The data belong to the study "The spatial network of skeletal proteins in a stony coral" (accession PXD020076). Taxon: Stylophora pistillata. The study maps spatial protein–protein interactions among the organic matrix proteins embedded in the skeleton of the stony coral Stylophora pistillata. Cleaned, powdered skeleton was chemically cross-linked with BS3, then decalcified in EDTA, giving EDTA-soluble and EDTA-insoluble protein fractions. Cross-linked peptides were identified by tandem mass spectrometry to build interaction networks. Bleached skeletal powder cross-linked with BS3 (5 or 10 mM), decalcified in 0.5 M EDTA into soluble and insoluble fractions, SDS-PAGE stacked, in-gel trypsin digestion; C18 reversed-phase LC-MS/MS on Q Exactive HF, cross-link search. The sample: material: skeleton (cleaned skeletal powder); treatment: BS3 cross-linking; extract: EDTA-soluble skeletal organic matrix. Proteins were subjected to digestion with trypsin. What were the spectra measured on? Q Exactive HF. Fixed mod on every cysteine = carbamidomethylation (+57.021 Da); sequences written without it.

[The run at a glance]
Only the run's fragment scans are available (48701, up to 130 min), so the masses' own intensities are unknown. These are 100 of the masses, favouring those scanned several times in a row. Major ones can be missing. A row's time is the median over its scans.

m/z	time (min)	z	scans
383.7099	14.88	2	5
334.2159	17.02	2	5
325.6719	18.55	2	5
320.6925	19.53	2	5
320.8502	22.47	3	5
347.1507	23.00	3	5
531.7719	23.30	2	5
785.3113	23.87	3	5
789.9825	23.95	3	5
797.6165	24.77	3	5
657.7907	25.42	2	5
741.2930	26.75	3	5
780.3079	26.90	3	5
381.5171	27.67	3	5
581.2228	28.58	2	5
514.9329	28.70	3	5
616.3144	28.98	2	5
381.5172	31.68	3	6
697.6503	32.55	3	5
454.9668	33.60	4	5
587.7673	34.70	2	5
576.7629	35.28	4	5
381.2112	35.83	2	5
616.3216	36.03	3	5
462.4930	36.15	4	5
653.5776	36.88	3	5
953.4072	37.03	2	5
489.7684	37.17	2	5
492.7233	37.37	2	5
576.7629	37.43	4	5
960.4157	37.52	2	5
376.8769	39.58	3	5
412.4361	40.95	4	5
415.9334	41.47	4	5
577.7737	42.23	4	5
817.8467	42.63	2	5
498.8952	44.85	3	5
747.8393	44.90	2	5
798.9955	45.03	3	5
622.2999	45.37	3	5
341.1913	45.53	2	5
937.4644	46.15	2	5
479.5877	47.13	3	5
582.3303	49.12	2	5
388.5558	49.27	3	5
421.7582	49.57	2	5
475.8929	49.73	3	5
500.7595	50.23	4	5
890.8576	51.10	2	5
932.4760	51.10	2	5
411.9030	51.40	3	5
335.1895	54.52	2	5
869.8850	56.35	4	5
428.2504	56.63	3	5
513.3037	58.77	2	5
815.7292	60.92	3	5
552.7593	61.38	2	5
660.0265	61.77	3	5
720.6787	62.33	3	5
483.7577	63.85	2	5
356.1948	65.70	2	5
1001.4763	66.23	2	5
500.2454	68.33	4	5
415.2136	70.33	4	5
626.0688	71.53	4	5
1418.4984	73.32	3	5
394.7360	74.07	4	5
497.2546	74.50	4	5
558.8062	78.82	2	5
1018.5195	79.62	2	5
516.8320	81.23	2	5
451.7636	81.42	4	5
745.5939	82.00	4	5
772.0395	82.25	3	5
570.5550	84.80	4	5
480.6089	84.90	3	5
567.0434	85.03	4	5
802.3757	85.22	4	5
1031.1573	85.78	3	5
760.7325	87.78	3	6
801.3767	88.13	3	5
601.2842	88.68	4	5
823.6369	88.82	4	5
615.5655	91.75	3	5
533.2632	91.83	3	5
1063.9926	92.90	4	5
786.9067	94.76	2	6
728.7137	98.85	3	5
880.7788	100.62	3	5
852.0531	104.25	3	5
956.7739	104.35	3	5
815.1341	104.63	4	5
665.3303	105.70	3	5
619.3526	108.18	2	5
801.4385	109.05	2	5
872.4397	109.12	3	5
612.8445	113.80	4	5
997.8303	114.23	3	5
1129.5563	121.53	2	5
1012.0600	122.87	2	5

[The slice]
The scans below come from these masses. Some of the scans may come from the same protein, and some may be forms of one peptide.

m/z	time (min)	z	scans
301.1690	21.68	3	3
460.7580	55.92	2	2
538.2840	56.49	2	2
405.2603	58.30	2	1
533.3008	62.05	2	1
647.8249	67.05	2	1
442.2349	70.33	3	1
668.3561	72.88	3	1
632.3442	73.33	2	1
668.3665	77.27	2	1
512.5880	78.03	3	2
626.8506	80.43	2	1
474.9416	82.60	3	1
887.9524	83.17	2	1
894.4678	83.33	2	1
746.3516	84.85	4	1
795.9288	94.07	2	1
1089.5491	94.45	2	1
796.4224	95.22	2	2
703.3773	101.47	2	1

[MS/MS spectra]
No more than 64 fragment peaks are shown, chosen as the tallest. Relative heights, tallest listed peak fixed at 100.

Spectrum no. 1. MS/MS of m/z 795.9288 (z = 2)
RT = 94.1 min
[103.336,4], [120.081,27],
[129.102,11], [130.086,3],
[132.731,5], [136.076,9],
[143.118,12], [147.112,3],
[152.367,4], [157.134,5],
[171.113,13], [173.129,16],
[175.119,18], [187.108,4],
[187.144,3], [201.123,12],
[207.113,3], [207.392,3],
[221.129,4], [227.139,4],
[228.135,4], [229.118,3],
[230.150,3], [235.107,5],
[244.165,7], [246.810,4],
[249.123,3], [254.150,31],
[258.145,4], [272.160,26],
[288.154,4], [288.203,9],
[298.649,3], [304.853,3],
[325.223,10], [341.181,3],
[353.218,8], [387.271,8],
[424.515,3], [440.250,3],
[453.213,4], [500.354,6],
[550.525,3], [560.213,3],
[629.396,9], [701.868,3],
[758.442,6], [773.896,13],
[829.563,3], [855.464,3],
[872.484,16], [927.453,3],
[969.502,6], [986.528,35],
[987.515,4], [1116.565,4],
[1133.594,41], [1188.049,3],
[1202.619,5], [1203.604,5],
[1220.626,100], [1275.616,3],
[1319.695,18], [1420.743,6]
Peak labels: y1 = 175.119, y2 = 288.203, y3 = 387.271, y4 = 500.354, y5 = 629.396, y6 = 758.442, y7 = 872.484, y8 = 986.528, y9 = 1133.594, y10 = 1220.626, y11 = 1319.695, y12 = 1420.743, b2 = 171.113, b3 = 272.160, y7-NH3 = 855.464, y8-NH3 = 969.502, y9-NH3 = 1116.565, y10-H2O = 1202.619, y10-NH3 = 1203.604, y12-H2O++ = 701.868, b3-H2O = 254.150, b4-H2O = 353.218, b5-H2O = 440.250, a2 = 143.118, a3 = 244.165, internal TV-CO = 173.129, internal VS = 187.108, internal TV = 201.123, internal SF-CO = 207.113, internal SF = 235.107, internal TVS = 288.154, imm(F) = 120.081
Ranking:
- GLTVSFNNEELVIR (99%)
Protein: Calsyntenin-2 (CLSTN2, A0A2B4S5H8)

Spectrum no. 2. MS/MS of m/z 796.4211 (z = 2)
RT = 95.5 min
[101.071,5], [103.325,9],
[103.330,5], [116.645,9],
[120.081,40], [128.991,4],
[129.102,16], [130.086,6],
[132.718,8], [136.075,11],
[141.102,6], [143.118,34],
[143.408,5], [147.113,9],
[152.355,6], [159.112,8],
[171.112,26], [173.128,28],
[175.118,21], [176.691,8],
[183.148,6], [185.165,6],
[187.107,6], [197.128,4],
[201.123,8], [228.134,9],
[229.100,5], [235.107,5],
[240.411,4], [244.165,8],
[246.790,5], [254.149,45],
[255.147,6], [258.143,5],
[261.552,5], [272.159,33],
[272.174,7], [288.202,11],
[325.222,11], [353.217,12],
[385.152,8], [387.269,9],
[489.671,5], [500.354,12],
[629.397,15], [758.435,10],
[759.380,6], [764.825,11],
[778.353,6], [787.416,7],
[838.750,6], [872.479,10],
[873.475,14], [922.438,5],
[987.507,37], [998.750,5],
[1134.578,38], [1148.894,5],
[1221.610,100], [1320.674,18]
Compared with scan 1, this peptide measures about 0.98 Da heavier. The peaks in common include scan 1's b2, b3, y1, y2, y3, y4, y5 and y6. Moved by the same mass: that scan's y8 to 987.507, y9 to 1134.578, y10 to 1221.610, y11 to 1320.674.
Peak labels: y1 = 175.118, y2 = 288.202, y3 = 387.269, y4 = 500.354, y5 = 629.397, y6 = 758.435, y8 = 987.507, y9 = 1134.578, y10 = 1221.610, y11 = 1320.674, b2 = 171.112, b3 = 272.159, b3-H2O = 254.149, b4-H2O = 353.217, a2 = 143.118, a3 = 244.165, precursor-H2O++ = 787.416, internal VS-CO = 159.112, internal TV-CO = 173.128, internal VS = 187.107, internal TV = 201.123, internal SF = 235.107, imm(F) = 120.081
Ranking:
- GLTVSFNN(deam)EELVIR (60%)
- GLTVSFN(deam)NEELVIR (40%)
Protein: Calsyntenin-2 (CLSTN2, A0A2B4S5H8)

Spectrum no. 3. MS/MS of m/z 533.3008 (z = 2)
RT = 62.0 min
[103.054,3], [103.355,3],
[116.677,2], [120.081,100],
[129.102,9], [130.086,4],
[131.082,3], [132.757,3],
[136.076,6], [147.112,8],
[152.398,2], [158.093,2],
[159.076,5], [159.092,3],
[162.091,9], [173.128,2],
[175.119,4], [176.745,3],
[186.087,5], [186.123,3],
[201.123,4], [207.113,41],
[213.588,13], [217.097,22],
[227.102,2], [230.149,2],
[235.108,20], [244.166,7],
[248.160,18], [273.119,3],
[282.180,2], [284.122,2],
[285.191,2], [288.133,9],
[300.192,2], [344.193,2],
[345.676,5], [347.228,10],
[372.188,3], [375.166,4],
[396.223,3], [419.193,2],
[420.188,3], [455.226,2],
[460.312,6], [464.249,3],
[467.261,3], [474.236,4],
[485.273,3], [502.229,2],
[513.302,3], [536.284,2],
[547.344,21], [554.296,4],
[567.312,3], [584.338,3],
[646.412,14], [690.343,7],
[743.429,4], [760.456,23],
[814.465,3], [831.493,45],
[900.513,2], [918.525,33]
Peak labels: y1 = 147.112, y2 = 248.160, y3 = 347.228, y4 = 460.312, y5 = 547.344, y6 = 646.412, y7 = 760.456, y8 = 831.493, y9 = 918.525, b2 = 235.108, b4 = 420.188, y1-H2O = 129.102, y1-NH3 = 130.086, y2-H2O = 230.149, y7-NH3 = 743.429, y8-NH3 = 814.465, y9-H2O = 900.513, b2-H2O = 217.097, b3-H2O = 288.133, b5-NH3 = 502.229, a2 = 207.113, internal SA-CO = 131.082, internal AN-CO = 158.093, internal SA = 159.076, internal SL-CO = 173.128, internal AN = 186.087, internal SL = 201.123, internal SAN = 273.119, internal VSL-H2O = 282.180, internal VSL = 300.192, internal SANV = 372.188, imm(F) = 120.081
Ranking:
- FSANVSLVTK (99%)
Protein: Calsyntenin-2 (CLSTN2, A0A2B4S5H8)

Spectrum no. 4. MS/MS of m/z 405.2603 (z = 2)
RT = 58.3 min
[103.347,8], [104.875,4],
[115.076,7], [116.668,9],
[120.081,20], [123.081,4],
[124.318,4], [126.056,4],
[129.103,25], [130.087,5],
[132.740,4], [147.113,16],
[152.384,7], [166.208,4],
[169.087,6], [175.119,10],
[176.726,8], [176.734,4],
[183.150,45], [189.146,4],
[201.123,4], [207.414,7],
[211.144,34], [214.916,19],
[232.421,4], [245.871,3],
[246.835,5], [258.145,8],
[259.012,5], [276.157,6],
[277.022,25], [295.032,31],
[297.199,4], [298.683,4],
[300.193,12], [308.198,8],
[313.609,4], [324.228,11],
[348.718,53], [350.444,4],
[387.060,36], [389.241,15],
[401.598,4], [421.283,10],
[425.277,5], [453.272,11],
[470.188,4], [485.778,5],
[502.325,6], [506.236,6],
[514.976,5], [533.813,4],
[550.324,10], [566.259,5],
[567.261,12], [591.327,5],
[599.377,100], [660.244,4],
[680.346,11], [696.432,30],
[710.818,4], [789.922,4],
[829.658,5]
Peak labels: y1 = 147.113, y2 = 276.157, y3 = 389.241, y4 = 502.325, y5 = 599.377, y5++ = 300.193, y6 = 696.432, y6++ = 348.718, b2 = 211.144, b3 = 308.198, b4 = 421.283, y1-H2O = 129.103, y1-NH3 = 130.087, y2-H2O = 258.145, a2 = 183.150, internal PLI = 324.228, internal PLIE = 453.272, internal PPLIE = 550.324
Ranking:
- LPPLIEK (99%)
Protein: Neurexin-4 (Nrx-IV, A0A2B4RSM1)

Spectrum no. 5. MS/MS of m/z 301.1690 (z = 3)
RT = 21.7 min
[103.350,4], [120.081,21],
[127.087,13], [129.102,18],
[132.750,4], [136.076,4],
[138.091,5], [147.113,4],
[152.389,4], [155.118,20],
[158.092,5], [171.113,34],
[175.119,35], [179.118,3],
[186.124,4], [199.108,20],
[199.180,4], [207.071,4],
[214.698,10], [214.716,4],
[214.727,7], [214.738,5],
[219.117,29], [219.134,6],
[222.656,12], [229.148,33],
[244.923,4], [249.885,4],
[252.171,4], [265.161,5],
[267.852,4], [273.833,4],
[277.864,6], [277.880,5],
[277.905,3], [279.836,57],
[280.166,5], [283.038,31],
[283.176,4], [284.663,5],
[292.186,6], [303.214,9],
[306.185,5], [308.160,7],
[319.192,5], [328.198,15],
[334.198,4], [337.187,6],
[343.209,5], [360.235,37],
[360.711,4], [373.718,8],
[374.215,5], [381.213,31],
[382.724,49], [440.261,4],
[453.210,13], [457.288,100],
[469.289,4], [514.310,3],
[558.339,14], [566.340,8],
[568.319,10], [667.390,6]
Peak labels: y1 = 175.119, y2 = 303.214, y3 = 360.235, y4 = 457.288, y4++ = 229.148, y5 = 558.339, y6++ = 328.198, y6+++ = 219.134, y1-NH3 = 158.092, y3-NH3 = 343.209, y4-NH3 = 440.261, y6-H2O++ = 319.192, b3-CH4SO = 280.166, b4-CH4SO = 381.213, a2 = 219.117, precursor-CH4SO+++ = 279.836, internal PGK = 283.176
Ranking:
- M(ox)VPTPGKR (99%)
Protein: Calsyntenin-2 (CLSTN2, A0A2B4S5H8)

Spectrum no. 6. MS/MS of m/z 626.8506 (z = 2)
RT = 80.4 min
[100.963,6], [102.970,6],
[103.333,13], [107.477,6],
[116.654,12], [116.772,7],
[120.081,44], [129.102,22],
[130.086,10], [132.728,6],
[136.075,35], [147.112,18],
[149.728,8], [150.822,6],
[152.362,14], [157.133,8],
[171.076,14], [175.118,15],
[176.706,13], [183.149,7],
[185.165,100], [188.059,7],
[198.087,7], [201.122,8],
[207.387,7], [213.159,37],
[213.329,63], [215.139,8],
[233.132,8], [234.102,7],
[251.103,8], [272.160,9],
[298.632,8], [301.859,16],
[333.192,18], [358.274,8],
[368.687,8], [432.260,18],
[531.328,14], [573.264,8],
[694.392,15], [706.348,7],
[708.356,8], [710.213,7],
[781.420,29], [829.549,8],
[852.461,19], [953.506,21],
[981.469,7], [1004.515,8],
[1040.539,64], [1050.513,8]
Peak labels: y1 = 147.112, y2 = 333.192, y3 = 432.260, y4 = 531.328, y5 = 694.392, y6 = 781.420, y7 = 852.461, y8 = 953.506, y9 = 1040.539, b2 = 213.159, y1-H2O = 129.102, y1-NH3 = 130.086, a2 = 185.165, internal LS = 201.122, internal SY = 251.103, imm(Y) = 136.075
Ranking:
- VLSTASYVVWK (99%)
Protein: Multiple epidermal growth factor-like domains protein 10 (megf10, A0A2B4RJ36)

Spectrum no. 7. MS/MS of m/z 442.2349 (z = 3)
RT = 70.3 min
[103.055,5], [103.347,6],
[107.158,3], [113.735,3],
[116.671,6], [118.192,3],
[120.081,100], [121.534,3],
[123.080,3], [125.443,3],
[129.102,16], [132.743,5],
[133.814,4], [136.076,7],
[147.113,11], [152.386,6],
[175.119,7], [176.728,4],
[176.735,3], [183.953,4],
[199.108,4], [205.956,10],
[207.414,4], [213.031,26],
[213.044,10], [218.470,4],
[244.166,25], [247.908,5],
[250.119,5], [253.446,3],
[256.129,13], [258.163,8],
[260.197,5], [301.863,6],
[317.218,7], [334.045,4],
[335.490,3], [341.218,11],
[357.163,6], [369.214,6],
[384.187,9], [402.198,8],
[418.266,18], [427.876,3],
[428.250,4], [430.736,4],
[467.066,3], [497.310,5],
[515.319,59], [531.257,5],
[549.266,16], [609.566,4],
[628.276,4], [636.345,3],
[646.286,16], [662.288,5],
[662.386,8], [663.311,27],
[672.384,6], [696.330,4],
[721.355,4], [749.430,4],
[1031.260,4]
Peak labels: y1 = 147.113, y2 = 260.197, y3 = 317.218, y4 = 418.266, y5 = 515.319, y5++ = 258.163, y6 = 662.386, b4 = 402.198, b5 = 549.266, b6 = 663.311, y1-H2O = 129.102, y5-H2O = 497.310, b4-H2O = 384.187, b5-H2O = 531.257, b6-NH3 = 646.286, internal PT = 199.108, internal PTG = 256.129, internal PTGI = 369.214, imm(F) = 120.081
Ranking:
- KGESFNFPTGIK (99%)
Protein: Calsyntenin-2 (CLSTN2, A0A2B4S5H8)

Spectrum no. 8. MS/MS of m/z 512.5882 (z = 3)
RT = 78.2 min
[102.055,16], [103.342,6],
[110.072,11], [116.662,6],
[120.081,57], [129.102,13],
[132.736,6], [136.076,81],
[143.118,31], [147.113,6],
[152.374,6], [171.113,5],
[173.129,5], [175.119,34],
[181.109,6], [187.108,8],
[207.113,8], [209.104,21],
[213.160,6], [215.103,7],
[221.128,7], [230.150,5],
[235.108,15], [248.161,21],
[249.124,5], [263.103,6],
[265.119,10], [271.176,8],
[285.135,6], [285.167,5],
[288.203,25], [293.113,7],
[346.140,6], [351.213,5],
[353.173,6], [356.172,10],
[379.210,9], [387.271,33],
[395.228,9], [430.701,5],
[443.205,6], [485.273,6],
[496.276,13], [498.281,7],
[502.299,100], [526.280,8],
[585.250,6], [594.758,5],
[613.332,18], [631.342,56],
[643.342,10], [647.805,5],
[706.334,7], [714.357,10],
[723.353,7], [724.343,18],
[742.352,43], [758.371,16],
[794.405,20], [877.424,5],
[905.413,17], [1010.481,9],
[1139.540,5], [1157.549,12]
Peak labels: y1 = 175.119, y2 = 288.203, y3 = 387.271, y4 = 502.299, y5 = 631.342, y6 = 794.405, y8 = 1010.481, y9 = 1157.549, y10++ = 647.805, b2 = 171.113, b4 = 379.210, b5 = 526.280, b7 = 742.352, b8 = 905.413, y2-NH3 = 271.176, y4-NH3 = 485.273, y5-H2O = 613.332, y9-H2O = 1139.540, b7-H2O = 724.343, a2 = 143.118, a4 = 351.213, a5 = 498.281, a7 = 714.357, a8 = 877.424, internal AH-CO = 181.109, internal DV-CO = 187.108, internal FS-CO = 207.113, internal AH = 209.104, internal VL = 213.160, internal DV = 215.103, internal FS = 235.108, internal EY-CO = 265.119, internal HF = 285.135, internal EY = 293.113, internal AHF = 356.172, internal AHFS = 443.205, imm(E) = 102.055, imm(H) = 110.072, imm(F) = 120.081, imm(Y) = 136.076
Ranking:
- GIAHFSEYEDVLR (99%)
Protein: Calsyntenin-2 (CLSTN2, A0A2B4S5H8)

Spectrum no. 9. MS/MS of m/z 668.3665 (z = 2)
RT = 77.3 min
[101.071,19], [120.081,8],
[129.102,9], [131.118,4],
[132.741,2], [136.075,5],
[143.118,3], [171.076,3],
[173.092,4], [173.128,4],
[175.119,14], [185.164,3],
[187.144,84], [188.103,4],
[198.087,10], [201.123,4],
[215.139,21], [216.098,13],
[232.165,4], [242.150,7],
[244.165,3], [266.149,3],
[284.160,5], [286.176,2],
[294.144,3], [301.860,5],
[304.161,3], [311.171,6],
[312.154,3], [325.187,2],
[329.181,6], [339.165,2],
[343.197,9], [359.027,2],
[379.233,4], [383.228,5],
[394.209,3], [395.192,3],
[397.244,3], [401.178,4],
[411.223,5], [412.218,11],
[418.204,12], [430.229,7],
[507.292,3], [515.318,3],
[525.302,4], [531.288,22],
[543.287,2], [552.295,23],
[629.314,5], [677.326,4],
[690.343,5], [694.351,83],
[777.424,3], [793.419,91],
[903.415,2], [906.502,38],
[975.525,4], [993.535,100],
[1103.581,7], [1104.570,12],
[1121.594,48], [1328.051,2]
Peak labels: y1 = 175.119, y2 = 304.161, y3 = 418.204, y4 = 531.288, y5 = 694.351, y6 = 793.419, y7 = 906.502, y8 = 993.535, y9 = 1121.594, b2 = 215.139, b3 = 343.197, b4 = 430.229, y3-NH3 = 401.178, y5-NH3 = 677.326, y5-NH3++ = 339.165, y8-H2O = 975.525, y9-H2O = 1103.581, y9-NH3 = 1104.570, y9-H2O++ = 552.295, b3-H2O = 325.187, b4-H2O = 412.218, b5-H2O = 525.302, a2 = 187.144, internal SL-CO = 173.128, internal QS-CO = 188.103, internal QS-H2O = 198.087, internal SL = 201.123, internal QS = 216.098, internal LQ = 242.150, internal LQS-H2O = 311.171, internal LQS = 329.181, imm(Q) = 101.071, imm(Y) = 136.075
Ranking:
- TLQSLVYINER (99%)
Protein: Calsyntenin-2 (CLSTN2, A0A2B4S5H8)

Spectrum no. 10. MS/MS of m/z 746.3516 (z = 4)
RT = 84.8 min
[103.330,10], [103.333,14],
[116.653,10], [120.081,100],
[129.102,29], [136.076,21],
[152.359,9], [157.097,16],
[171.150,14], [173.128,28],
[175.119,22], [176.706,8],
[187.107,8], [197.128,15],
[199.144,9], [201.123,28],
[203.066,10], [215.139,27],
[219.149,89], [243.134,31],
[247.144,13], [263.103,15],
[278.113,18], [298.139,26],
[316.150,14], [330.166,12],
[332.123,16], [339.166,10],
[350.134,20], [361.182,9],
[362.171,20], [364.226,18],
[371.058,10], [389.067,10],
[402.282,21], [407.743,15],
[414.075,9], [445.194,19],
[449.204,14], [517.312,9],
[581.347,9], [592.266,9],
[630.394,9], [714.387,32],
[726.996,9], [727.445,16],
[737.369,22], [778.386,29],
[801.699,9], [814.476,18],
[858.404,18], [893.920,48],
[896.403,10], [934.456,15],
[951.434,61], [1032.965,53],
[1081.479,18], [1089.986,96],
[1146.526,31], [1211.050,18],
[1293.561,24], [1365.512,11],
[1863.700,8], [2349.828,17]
Peak labels: y1 = 175.119, y3 = 402.282, y4 = 517.312, y5 = 630.394, y6 = 727.445, y6++ = 364.226, y7 = 814.476, y7++ = 407.743, y13++ = 778.386, y14++ = 858.404, y15++ = 893.920, y16++ = 951.434, y17++ = 1032.965, y18++ = 1089.986, y18+++ = 726.996, y19++ = 1146.526, y20++ = 1211.050, b2 = 247.144, b3 = 362.171, b4 = 449.204, y18-NH3++ = 1081.479, a2 = 219.149, internal SL-CO = 173.128, internal SL = 201.123, internal DS = 203.066, internal LE-CO = 215.139, internal LE = 243.134, internal FD = 263.103, internal NY = 278.113, internal DSL-H2O = 298.139, internal DSL = 316.150, internal SLE = 330.166, internal FDS-H2O = 332.123, internal FDS = 350.134, internal DSLE = 445.194, imm(F) = 120.081, imm(Y) = 136.076
Ranking:
- VFDSLEINYDACPRDEEDSPIDKVR (99%)
Protein: Calsyntenin-2 (CLSTN2, A0A2B4S5H8)

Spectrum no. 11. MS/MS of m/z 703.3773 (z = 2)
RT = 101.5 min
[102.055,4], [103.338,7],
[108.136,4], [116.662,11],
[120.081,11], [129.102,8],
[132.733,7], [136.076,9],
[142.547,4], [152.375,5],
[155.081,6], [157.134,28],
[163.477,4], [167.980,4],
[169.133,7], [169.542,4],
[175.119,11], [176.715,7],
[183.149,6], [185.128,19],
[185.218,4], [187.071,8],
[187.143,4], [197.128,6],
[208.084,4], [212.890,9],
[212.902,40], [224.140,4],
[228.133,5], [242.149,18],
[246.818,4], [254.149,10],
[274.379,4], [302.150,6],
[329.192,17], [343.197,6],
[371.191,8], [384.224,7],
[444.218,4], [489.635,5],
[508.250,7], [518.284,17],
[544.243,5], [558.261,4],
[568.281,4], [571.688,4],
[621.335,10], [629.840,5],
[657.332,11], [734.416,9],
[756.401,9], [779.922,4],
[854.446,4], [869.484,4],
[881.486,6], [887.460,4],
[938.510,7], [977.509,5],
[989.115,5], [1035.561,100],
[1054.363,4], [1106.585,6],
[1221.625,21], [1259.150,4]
Peak labels: y1 = 175.119, y4 = 508.250, y5 = 621.335, y6 = 734.416, y7 = 881.486, y8 = 938.510, y9 = 1035.561, y9++ = 518.284, y11 = 1221.625, b2 = 185.128, b3 = 242.149, b4 = 371.191, b3-H2O = 224.140, a2 = 157.134, a4 = 343.197, internal PG = 155.081, internal GE = 187.071, internal PGF = 302.150, imm(E) = 102.055, imm(F) = 120.081
Ranking:
- AIGEPGFLIFAN(deam)R (95%)
Protein: Very low-density lipoprotein receptor (Vldlr, A0A2B4RP27)

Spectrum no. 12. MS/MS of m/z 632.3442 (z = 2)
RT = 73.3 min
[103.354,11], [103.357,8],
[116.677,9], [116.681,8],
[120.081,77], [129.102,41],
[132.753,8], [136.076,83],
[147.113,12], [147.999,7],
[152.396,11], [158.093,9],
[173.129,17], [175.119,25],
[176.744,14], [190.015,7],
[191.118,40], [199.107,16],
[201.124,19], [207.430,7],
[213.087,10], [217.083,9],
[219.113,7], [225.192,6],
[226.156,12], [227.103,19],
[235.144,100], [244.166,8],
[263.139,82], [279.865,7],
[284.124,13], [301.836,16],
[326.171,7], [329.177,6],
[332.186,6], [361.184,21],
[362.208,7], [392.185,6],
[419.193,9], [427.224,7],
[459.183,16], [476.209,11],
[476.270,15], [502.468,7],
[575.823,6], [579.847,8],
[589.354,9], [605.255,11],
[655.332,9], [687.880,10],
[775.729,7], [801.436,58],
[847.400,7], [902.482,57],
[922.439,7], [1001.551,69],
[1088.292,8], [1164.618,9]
Peak labels: y1 = 147.113, y4 = 476.270, y5 = 589.354, y7 = 801.436, y8 = 902.482, y9 = 1001.551, y10 = 1164.618, b2 = 263.139, b3 = 362.208, y1-H2O = 129.102, a2 = 235.144, internal VT-CO = 173.129, internal TP = 199.107, internal VT = 201.124, internal PD = 213.087, internal PDI = 326.171, internal PDITLN(deam) = 655.332, imm(Y) = 136.076
Ranking:
- VYVTPDITLN(deam)K (95%)
Protein: Calsyntenin-2 (CLSTN2, A0A2B4S5H8)

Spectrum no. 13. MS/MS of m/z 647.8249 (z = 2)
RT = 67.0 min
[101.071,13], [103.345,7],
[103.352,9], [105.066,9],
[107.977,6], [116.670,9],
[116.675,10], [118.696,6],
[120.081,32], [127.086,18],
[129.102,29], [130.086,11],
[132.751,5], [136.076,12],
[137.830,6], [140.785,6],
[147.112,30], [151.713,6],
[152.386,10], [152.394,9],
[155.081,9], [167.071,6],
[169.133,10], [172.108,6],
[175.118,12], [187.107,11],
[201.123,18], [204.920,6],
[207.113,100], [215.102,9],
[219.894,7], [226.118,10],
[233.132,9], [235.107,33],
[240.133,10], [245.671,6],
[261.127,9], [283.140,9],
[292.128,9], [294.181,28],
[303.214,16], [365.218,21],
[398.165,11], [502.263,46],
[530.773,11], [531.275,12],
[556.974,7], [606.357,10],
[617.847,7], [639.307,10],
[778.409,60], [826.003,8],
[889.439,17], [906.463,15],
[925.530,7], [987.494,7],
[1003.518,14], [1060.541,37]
Peak labels: y1 = 147.112, y2 = 294.181, y3 = 365.218, y5 = 606.357, y7 = 778.409, y8 = 906.463, y9 = 1003.518, y9++ = 502.263, y10 = 1060.541, y10++ = 530.773, b2 = 235.107, b3 = 292.128, y1-H2O = 129.102, y1-NH3 = 130.086, y8-NH3 = 889.439, a2 = 207.113, precursor-NH3++ = 639.307, internal GP-CO = 127.086, internal GP = 155.081, internal PQ = 226.118, internal GPQ = 283.140, internal PQGD = 398.165, imm(Q) = 101.071, imm(F) = 120.081, y10++ iso1 = 531.275
Ranking:
- SFGPQGDQIAFK (99%)
Protein: Putative G-protein coupled receptor 125 (Gpr125, A0A2B4SEU7)

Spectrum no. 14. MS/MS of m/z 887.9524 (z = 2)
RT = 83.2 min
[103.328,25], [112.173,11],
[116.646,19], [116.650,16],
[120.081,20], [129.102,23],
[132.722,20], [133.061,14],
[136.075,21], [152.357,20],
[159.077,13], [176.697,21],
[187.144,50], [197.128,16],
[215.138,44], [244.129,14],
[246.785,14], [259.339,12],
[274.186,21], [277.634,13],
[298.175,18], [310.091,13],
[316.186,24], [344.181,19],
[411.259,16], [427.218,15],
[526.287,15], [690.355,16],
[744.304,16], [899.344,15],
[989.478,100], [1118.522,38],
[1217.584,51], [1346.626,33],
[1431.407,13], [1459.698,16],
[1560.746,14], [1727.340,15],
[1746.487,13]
Peak labels: y6 = 690.355, y9 = 989.478, y10 = 1118.522, y11 = 1217.584, y12 = 1346.626, y13 = 1459.698, y14 = 1560.746, b2 = 215.138, b3 = 316.186, y1-H2O = 129.102, y3-NH3 = 344.181, b2-H2O = 197.128, b3-H2O = 298.175, b4-H2O = 411.259, a2 = 187.144
Ranking:
- TITLEVEPSDSIEN(deam)VK (75%)
Protein: Polyubiquitin-C (Ubc, A0A2B4S377), if the peptide is right

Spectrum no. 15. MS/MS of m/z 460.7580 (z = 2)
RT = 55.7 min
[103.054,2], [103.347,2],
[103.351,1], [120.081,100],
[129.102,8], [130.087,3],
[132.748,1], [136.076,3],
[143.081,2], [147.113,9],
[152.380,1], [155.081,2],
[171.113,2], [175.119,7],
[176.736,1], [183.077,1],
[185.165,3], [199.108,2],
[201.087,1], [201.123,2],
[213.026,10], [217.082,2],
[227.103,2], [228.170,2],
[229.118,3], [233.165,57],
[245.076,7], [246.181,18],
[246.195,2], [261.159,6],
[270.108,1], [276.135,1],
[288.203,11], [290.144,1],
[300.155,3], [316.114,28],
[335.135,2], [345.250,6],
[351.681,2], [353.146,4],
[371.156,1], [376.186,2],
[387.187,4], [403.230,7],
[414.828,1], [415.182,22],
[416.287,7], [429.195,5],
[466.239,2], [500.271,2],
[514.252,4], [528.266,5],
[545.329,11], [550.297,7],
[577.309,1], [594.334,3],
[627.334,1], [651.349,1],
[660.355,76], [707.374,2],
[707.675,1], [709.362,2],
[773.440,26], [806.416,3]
Peak labels: y1 = 147.113, y2 = 246.181, y3 = 345.250, y4 = 416.287, y5 = 545.329, y6 = 660.355, y7 = 773.440, b2 = 261.159, b3 = 376.186, y1-H2O = 129.102, y1-NH3 = 130.087, y2-H2O = 228.170, a2 = 233.165, internal AV = 171.113, internal EA-H2O = 183.077, internal EA = 201.087, internal LD-CO = 201.123, internal DE-CO = 217.082, internal LD = 229.118, internal DE = 245.076, internal EAV = 300.155, internal DEA = 316.114, internal DEAV = 415.182, internal LDEA = 429.195, imm(F) = 120.081
Ranking:
- FLDEAVVK (99%)
Protein: Calsyntenin-2 (CLSTN2, A0A2B4S5H8)

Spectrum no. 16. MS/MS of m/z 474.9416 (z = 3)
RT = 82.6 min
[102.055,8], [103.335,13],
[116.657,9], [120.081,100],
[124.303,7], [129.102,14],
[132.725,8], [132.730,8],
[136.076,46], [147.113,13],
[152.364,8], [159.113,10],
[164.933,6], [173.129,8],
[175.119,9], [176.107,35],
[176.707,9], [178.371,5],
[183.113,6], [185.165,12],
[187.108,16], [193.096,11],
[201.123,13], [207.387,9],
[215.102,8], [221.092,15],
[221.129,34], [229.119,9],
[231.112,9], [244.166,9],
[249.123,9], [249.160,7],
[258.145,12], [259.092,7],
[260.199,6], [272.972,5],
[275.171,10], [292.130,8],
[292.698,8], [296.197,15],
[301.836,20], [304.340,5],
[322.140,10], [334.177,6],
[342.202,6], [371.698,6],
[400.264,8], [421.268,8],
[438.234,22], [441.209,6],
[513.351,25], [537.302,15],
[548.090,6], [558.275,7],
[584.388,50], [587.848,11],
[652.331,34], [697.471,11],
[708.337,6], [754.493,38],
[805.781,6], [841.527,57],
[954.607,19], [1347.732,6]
Peak labels: y1 = 147.113, y2 = 244.166, y3 = 400.264, y4 = 513.351, y5 = 584.388, y5++ = 292.698, y6 = 697.471, y7 = 754.493, y8 = 841.527, y8++ = 421.268, y9 = 954.607, y11++ = 587.848, b2 = 249.123, y1-H2O = 129.102, b2-H2O = 231.112, b7-H2O = 708.337, a2 = 221.129, internal LS-CO = 173.129, internal LS-H2O = 183.113, internal GY-CO = 193.096, internal LS = 201.123, internal GY = 221.092, internal LSG = 258.145, internal TGY = 322.140, internal GYL = 334.177, imm(F) = 120.081, imm(Y) = 136.076
Ranking:
- FTGYLSGLAIRPK (99%)
Protein: Calsyntenin-2 (CLSTN2, A0A2B4S5H8)

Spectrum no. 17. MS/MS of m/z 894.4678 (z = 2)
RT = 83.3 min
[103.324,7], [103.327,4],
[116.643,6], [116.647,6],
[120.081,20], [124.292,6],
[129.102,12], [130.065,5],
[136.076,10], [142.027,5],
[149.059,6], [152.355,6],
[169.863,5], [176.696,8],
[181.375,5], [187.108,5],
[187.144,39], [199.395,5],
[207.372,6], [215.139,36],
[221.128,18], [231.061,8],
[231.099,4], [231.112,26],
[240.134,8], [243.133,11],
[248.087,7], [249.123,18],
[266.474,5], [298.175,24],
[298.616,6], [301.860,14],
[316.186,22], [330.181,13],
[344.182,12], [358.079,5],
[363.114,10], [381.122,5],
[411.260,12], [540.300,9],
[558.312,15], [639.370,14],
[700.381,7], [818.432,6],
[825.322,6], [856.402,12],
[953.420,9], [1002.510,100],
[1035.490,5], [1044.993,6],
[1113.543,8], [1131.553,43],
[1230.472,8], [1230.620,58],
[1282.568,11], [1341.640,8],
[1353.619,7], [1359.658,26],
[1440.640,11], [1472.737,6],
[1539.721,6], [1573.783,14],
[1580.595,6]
Peak labels: nothing assigned
Ranking: unidentified

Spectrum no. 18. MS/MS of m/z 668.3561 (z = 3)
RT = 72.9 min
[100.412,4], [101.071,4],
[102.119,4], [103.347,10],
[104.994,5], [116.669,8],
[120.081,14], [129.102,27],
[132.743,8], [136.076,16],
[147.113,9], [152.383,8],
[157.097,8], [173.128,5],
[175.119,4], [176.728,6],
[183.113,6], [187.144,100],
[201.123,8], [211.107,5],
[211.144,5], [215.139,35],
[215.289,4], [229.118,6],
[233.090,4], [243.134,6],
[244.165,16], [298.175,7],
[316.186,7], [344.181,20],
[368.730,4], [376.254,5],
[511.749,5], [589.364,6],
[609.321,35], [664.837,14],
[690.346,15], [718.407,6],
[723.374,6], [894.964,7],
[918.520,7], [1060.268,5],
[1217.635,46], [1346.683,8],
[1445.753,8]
Peak labels: y1 = 147.113, y3 = 376.254, y5 = 589.364, y6 = 718.407, y8 = 918.520, y11 = 1217.635, y11++ = 609.321, y12 = 1346.683, y13 = 1445.753, y13++ = 723.374, y16++ = 894.964, b2 = 215.139, b3 = 316.186, y1-H2O = 129.102, y12-H2O++ = 664.837, b3-H2O = 298.175, a2 = 187.144, internal SI-CO = 173.128, internal SI-H2O = 183.113, internal SI = 201.123, internal EV-H2O = 211.107, internal EV = 229.118, internal LE = 243.134, internal TLE = 344.181
Ranking:
- TITLEVEPSDSIENVKTK (99%)
Protein: Polyubiquitin-C (Ubc, A0A2B4S377)

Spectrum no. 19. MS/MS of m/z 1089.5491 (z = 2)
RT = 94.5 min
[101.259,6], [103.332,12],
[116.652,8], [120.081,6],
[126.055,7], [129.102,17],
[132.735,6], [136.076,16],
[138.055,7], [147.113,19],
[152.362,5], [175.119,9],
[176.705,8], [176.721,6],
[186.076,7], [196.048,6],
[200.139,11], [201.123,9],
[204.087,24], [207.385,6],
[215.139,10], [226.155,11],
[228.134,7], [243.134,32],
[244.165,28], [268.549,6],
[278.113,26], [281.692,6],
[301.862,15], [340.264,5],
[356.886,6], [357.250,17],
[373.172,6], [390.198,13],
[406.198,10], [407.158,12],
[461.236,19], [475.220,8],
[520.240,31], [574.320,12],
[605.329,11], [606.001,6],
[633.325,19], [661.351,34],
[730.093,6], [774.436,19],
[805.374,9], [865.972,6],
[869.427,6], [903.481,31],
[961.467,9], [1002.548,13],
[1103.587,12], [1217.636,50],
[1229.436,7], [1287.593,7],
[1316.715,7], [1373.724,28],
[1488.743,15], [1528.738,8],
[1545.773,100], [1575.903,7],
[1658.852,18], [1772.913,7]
Peak labels: nothing assigned
Ranking: no peptide assigned

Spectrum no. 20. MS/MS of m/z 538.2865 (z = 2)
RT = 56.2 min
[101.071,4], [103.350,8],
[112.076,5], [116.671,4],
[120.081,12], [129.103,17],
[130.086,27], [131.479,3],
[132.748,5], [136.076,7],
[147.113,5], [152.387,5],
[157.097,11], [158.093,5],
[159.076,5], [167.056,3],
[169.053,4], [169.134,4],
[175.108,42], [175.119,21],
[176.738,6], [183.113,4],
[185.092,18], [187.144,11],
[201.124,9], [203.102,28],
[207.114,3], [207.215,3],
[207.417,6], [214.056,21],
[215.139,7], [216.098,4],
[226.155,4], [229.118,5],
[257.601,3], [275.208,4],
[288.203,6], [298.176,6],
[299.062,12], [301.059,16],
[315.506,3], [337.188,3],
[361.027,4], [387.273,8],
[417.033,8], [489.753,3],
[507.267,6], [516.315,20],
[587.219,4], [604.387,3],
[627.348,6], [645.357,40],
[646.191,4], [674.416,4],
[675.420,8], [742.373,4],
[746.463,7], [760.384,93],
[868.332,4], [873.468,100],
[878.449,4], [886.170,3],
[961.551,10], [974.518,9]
Peak labels: y1 = 175.119, y2 = 288.203, y3 = 387.273, y4 = 516.315, y5 = 645.357, y6 = 760.384, y7 = 873.468, y8 = 974.518, b2 = 203.102, y1-NH3 = 158.093, y5-H2O = 627.348, y6-H2O = 742.373, b2-H2O = 185.092, b3-H2O = 298.176, a2 = 175.108, internal TL-CO = 187.144, internal LD-CO = 201.124, internal TL = 215.139, internal LD = 229.118
Ranking:
- TTLDEQ(deam)VLR (99%)
Protein: Calsyntenin-2 (CLSTN2, A0A2B4S5H8)

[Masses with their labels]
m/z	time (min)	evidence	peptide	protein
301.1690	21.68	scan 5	M(ox)VPTPGKR	CLSTN2
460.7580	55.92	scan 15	FLDEAVVK	CLSTN2
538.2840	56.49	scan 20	TTLDEQ(deam)VLR	CLSTN2
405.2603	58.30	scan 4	LPPLIEK	Nrx-IV
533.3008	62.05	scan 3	FSANVSLVTK	CLSTN2
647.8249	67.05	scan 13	SFGPQGDQIAFK	Gpr125
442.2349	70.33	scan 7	KGESFNFPTGIK	CLSTN2
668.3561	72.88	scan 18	TITLEVEPSDSIENVKTK	Ubc
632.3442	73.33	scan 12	VYVTPDITLN(deam)K	CLSTN2
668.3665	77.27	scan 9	TLQSLVYINER	CLSTN2
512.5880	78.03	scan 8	GIAHFSEYEDVLR	CLSTN2
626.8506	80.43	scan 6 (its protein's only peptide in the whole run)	VLSTASYVVWK	megf10 (rests on one peptide)
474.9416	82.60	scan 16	FTGYLSGLAIRPK	CLSTN2
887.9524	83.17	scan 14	TITLEVEPSDSIEN(deam)VK (uncertain)	Ubc, if the peptide is right
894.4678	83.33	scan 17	unlabelled	-
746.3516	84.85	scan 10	VFDSLEINYDACPRDEEDSPIDKVR	CLSTN2
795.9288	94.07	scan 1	GLTVSFNNEELVIR	CLSTN2
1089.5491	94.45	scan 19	unlabelled	-
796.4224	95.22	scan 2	GLTVSFNN(deam)EELVIR (site uncertain)	CLSTN2
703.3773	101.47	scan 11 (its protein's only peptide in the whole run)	AIGEPGFLIFAN(deam)R	Vldlr (rests on one peptide)

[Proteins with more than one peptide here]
- Scans 1, 2, 3, 5, 7, 8, 9, 10, 12, 15, 16 and 20: 11 peptides of Calsyntenin-2 (CLSTN2, A0A2B4S5H8). These scans cover residues 356-366, 376-385, 590-611, 654-672, 728-760, 767-778 and 784-810 of its 993 residues.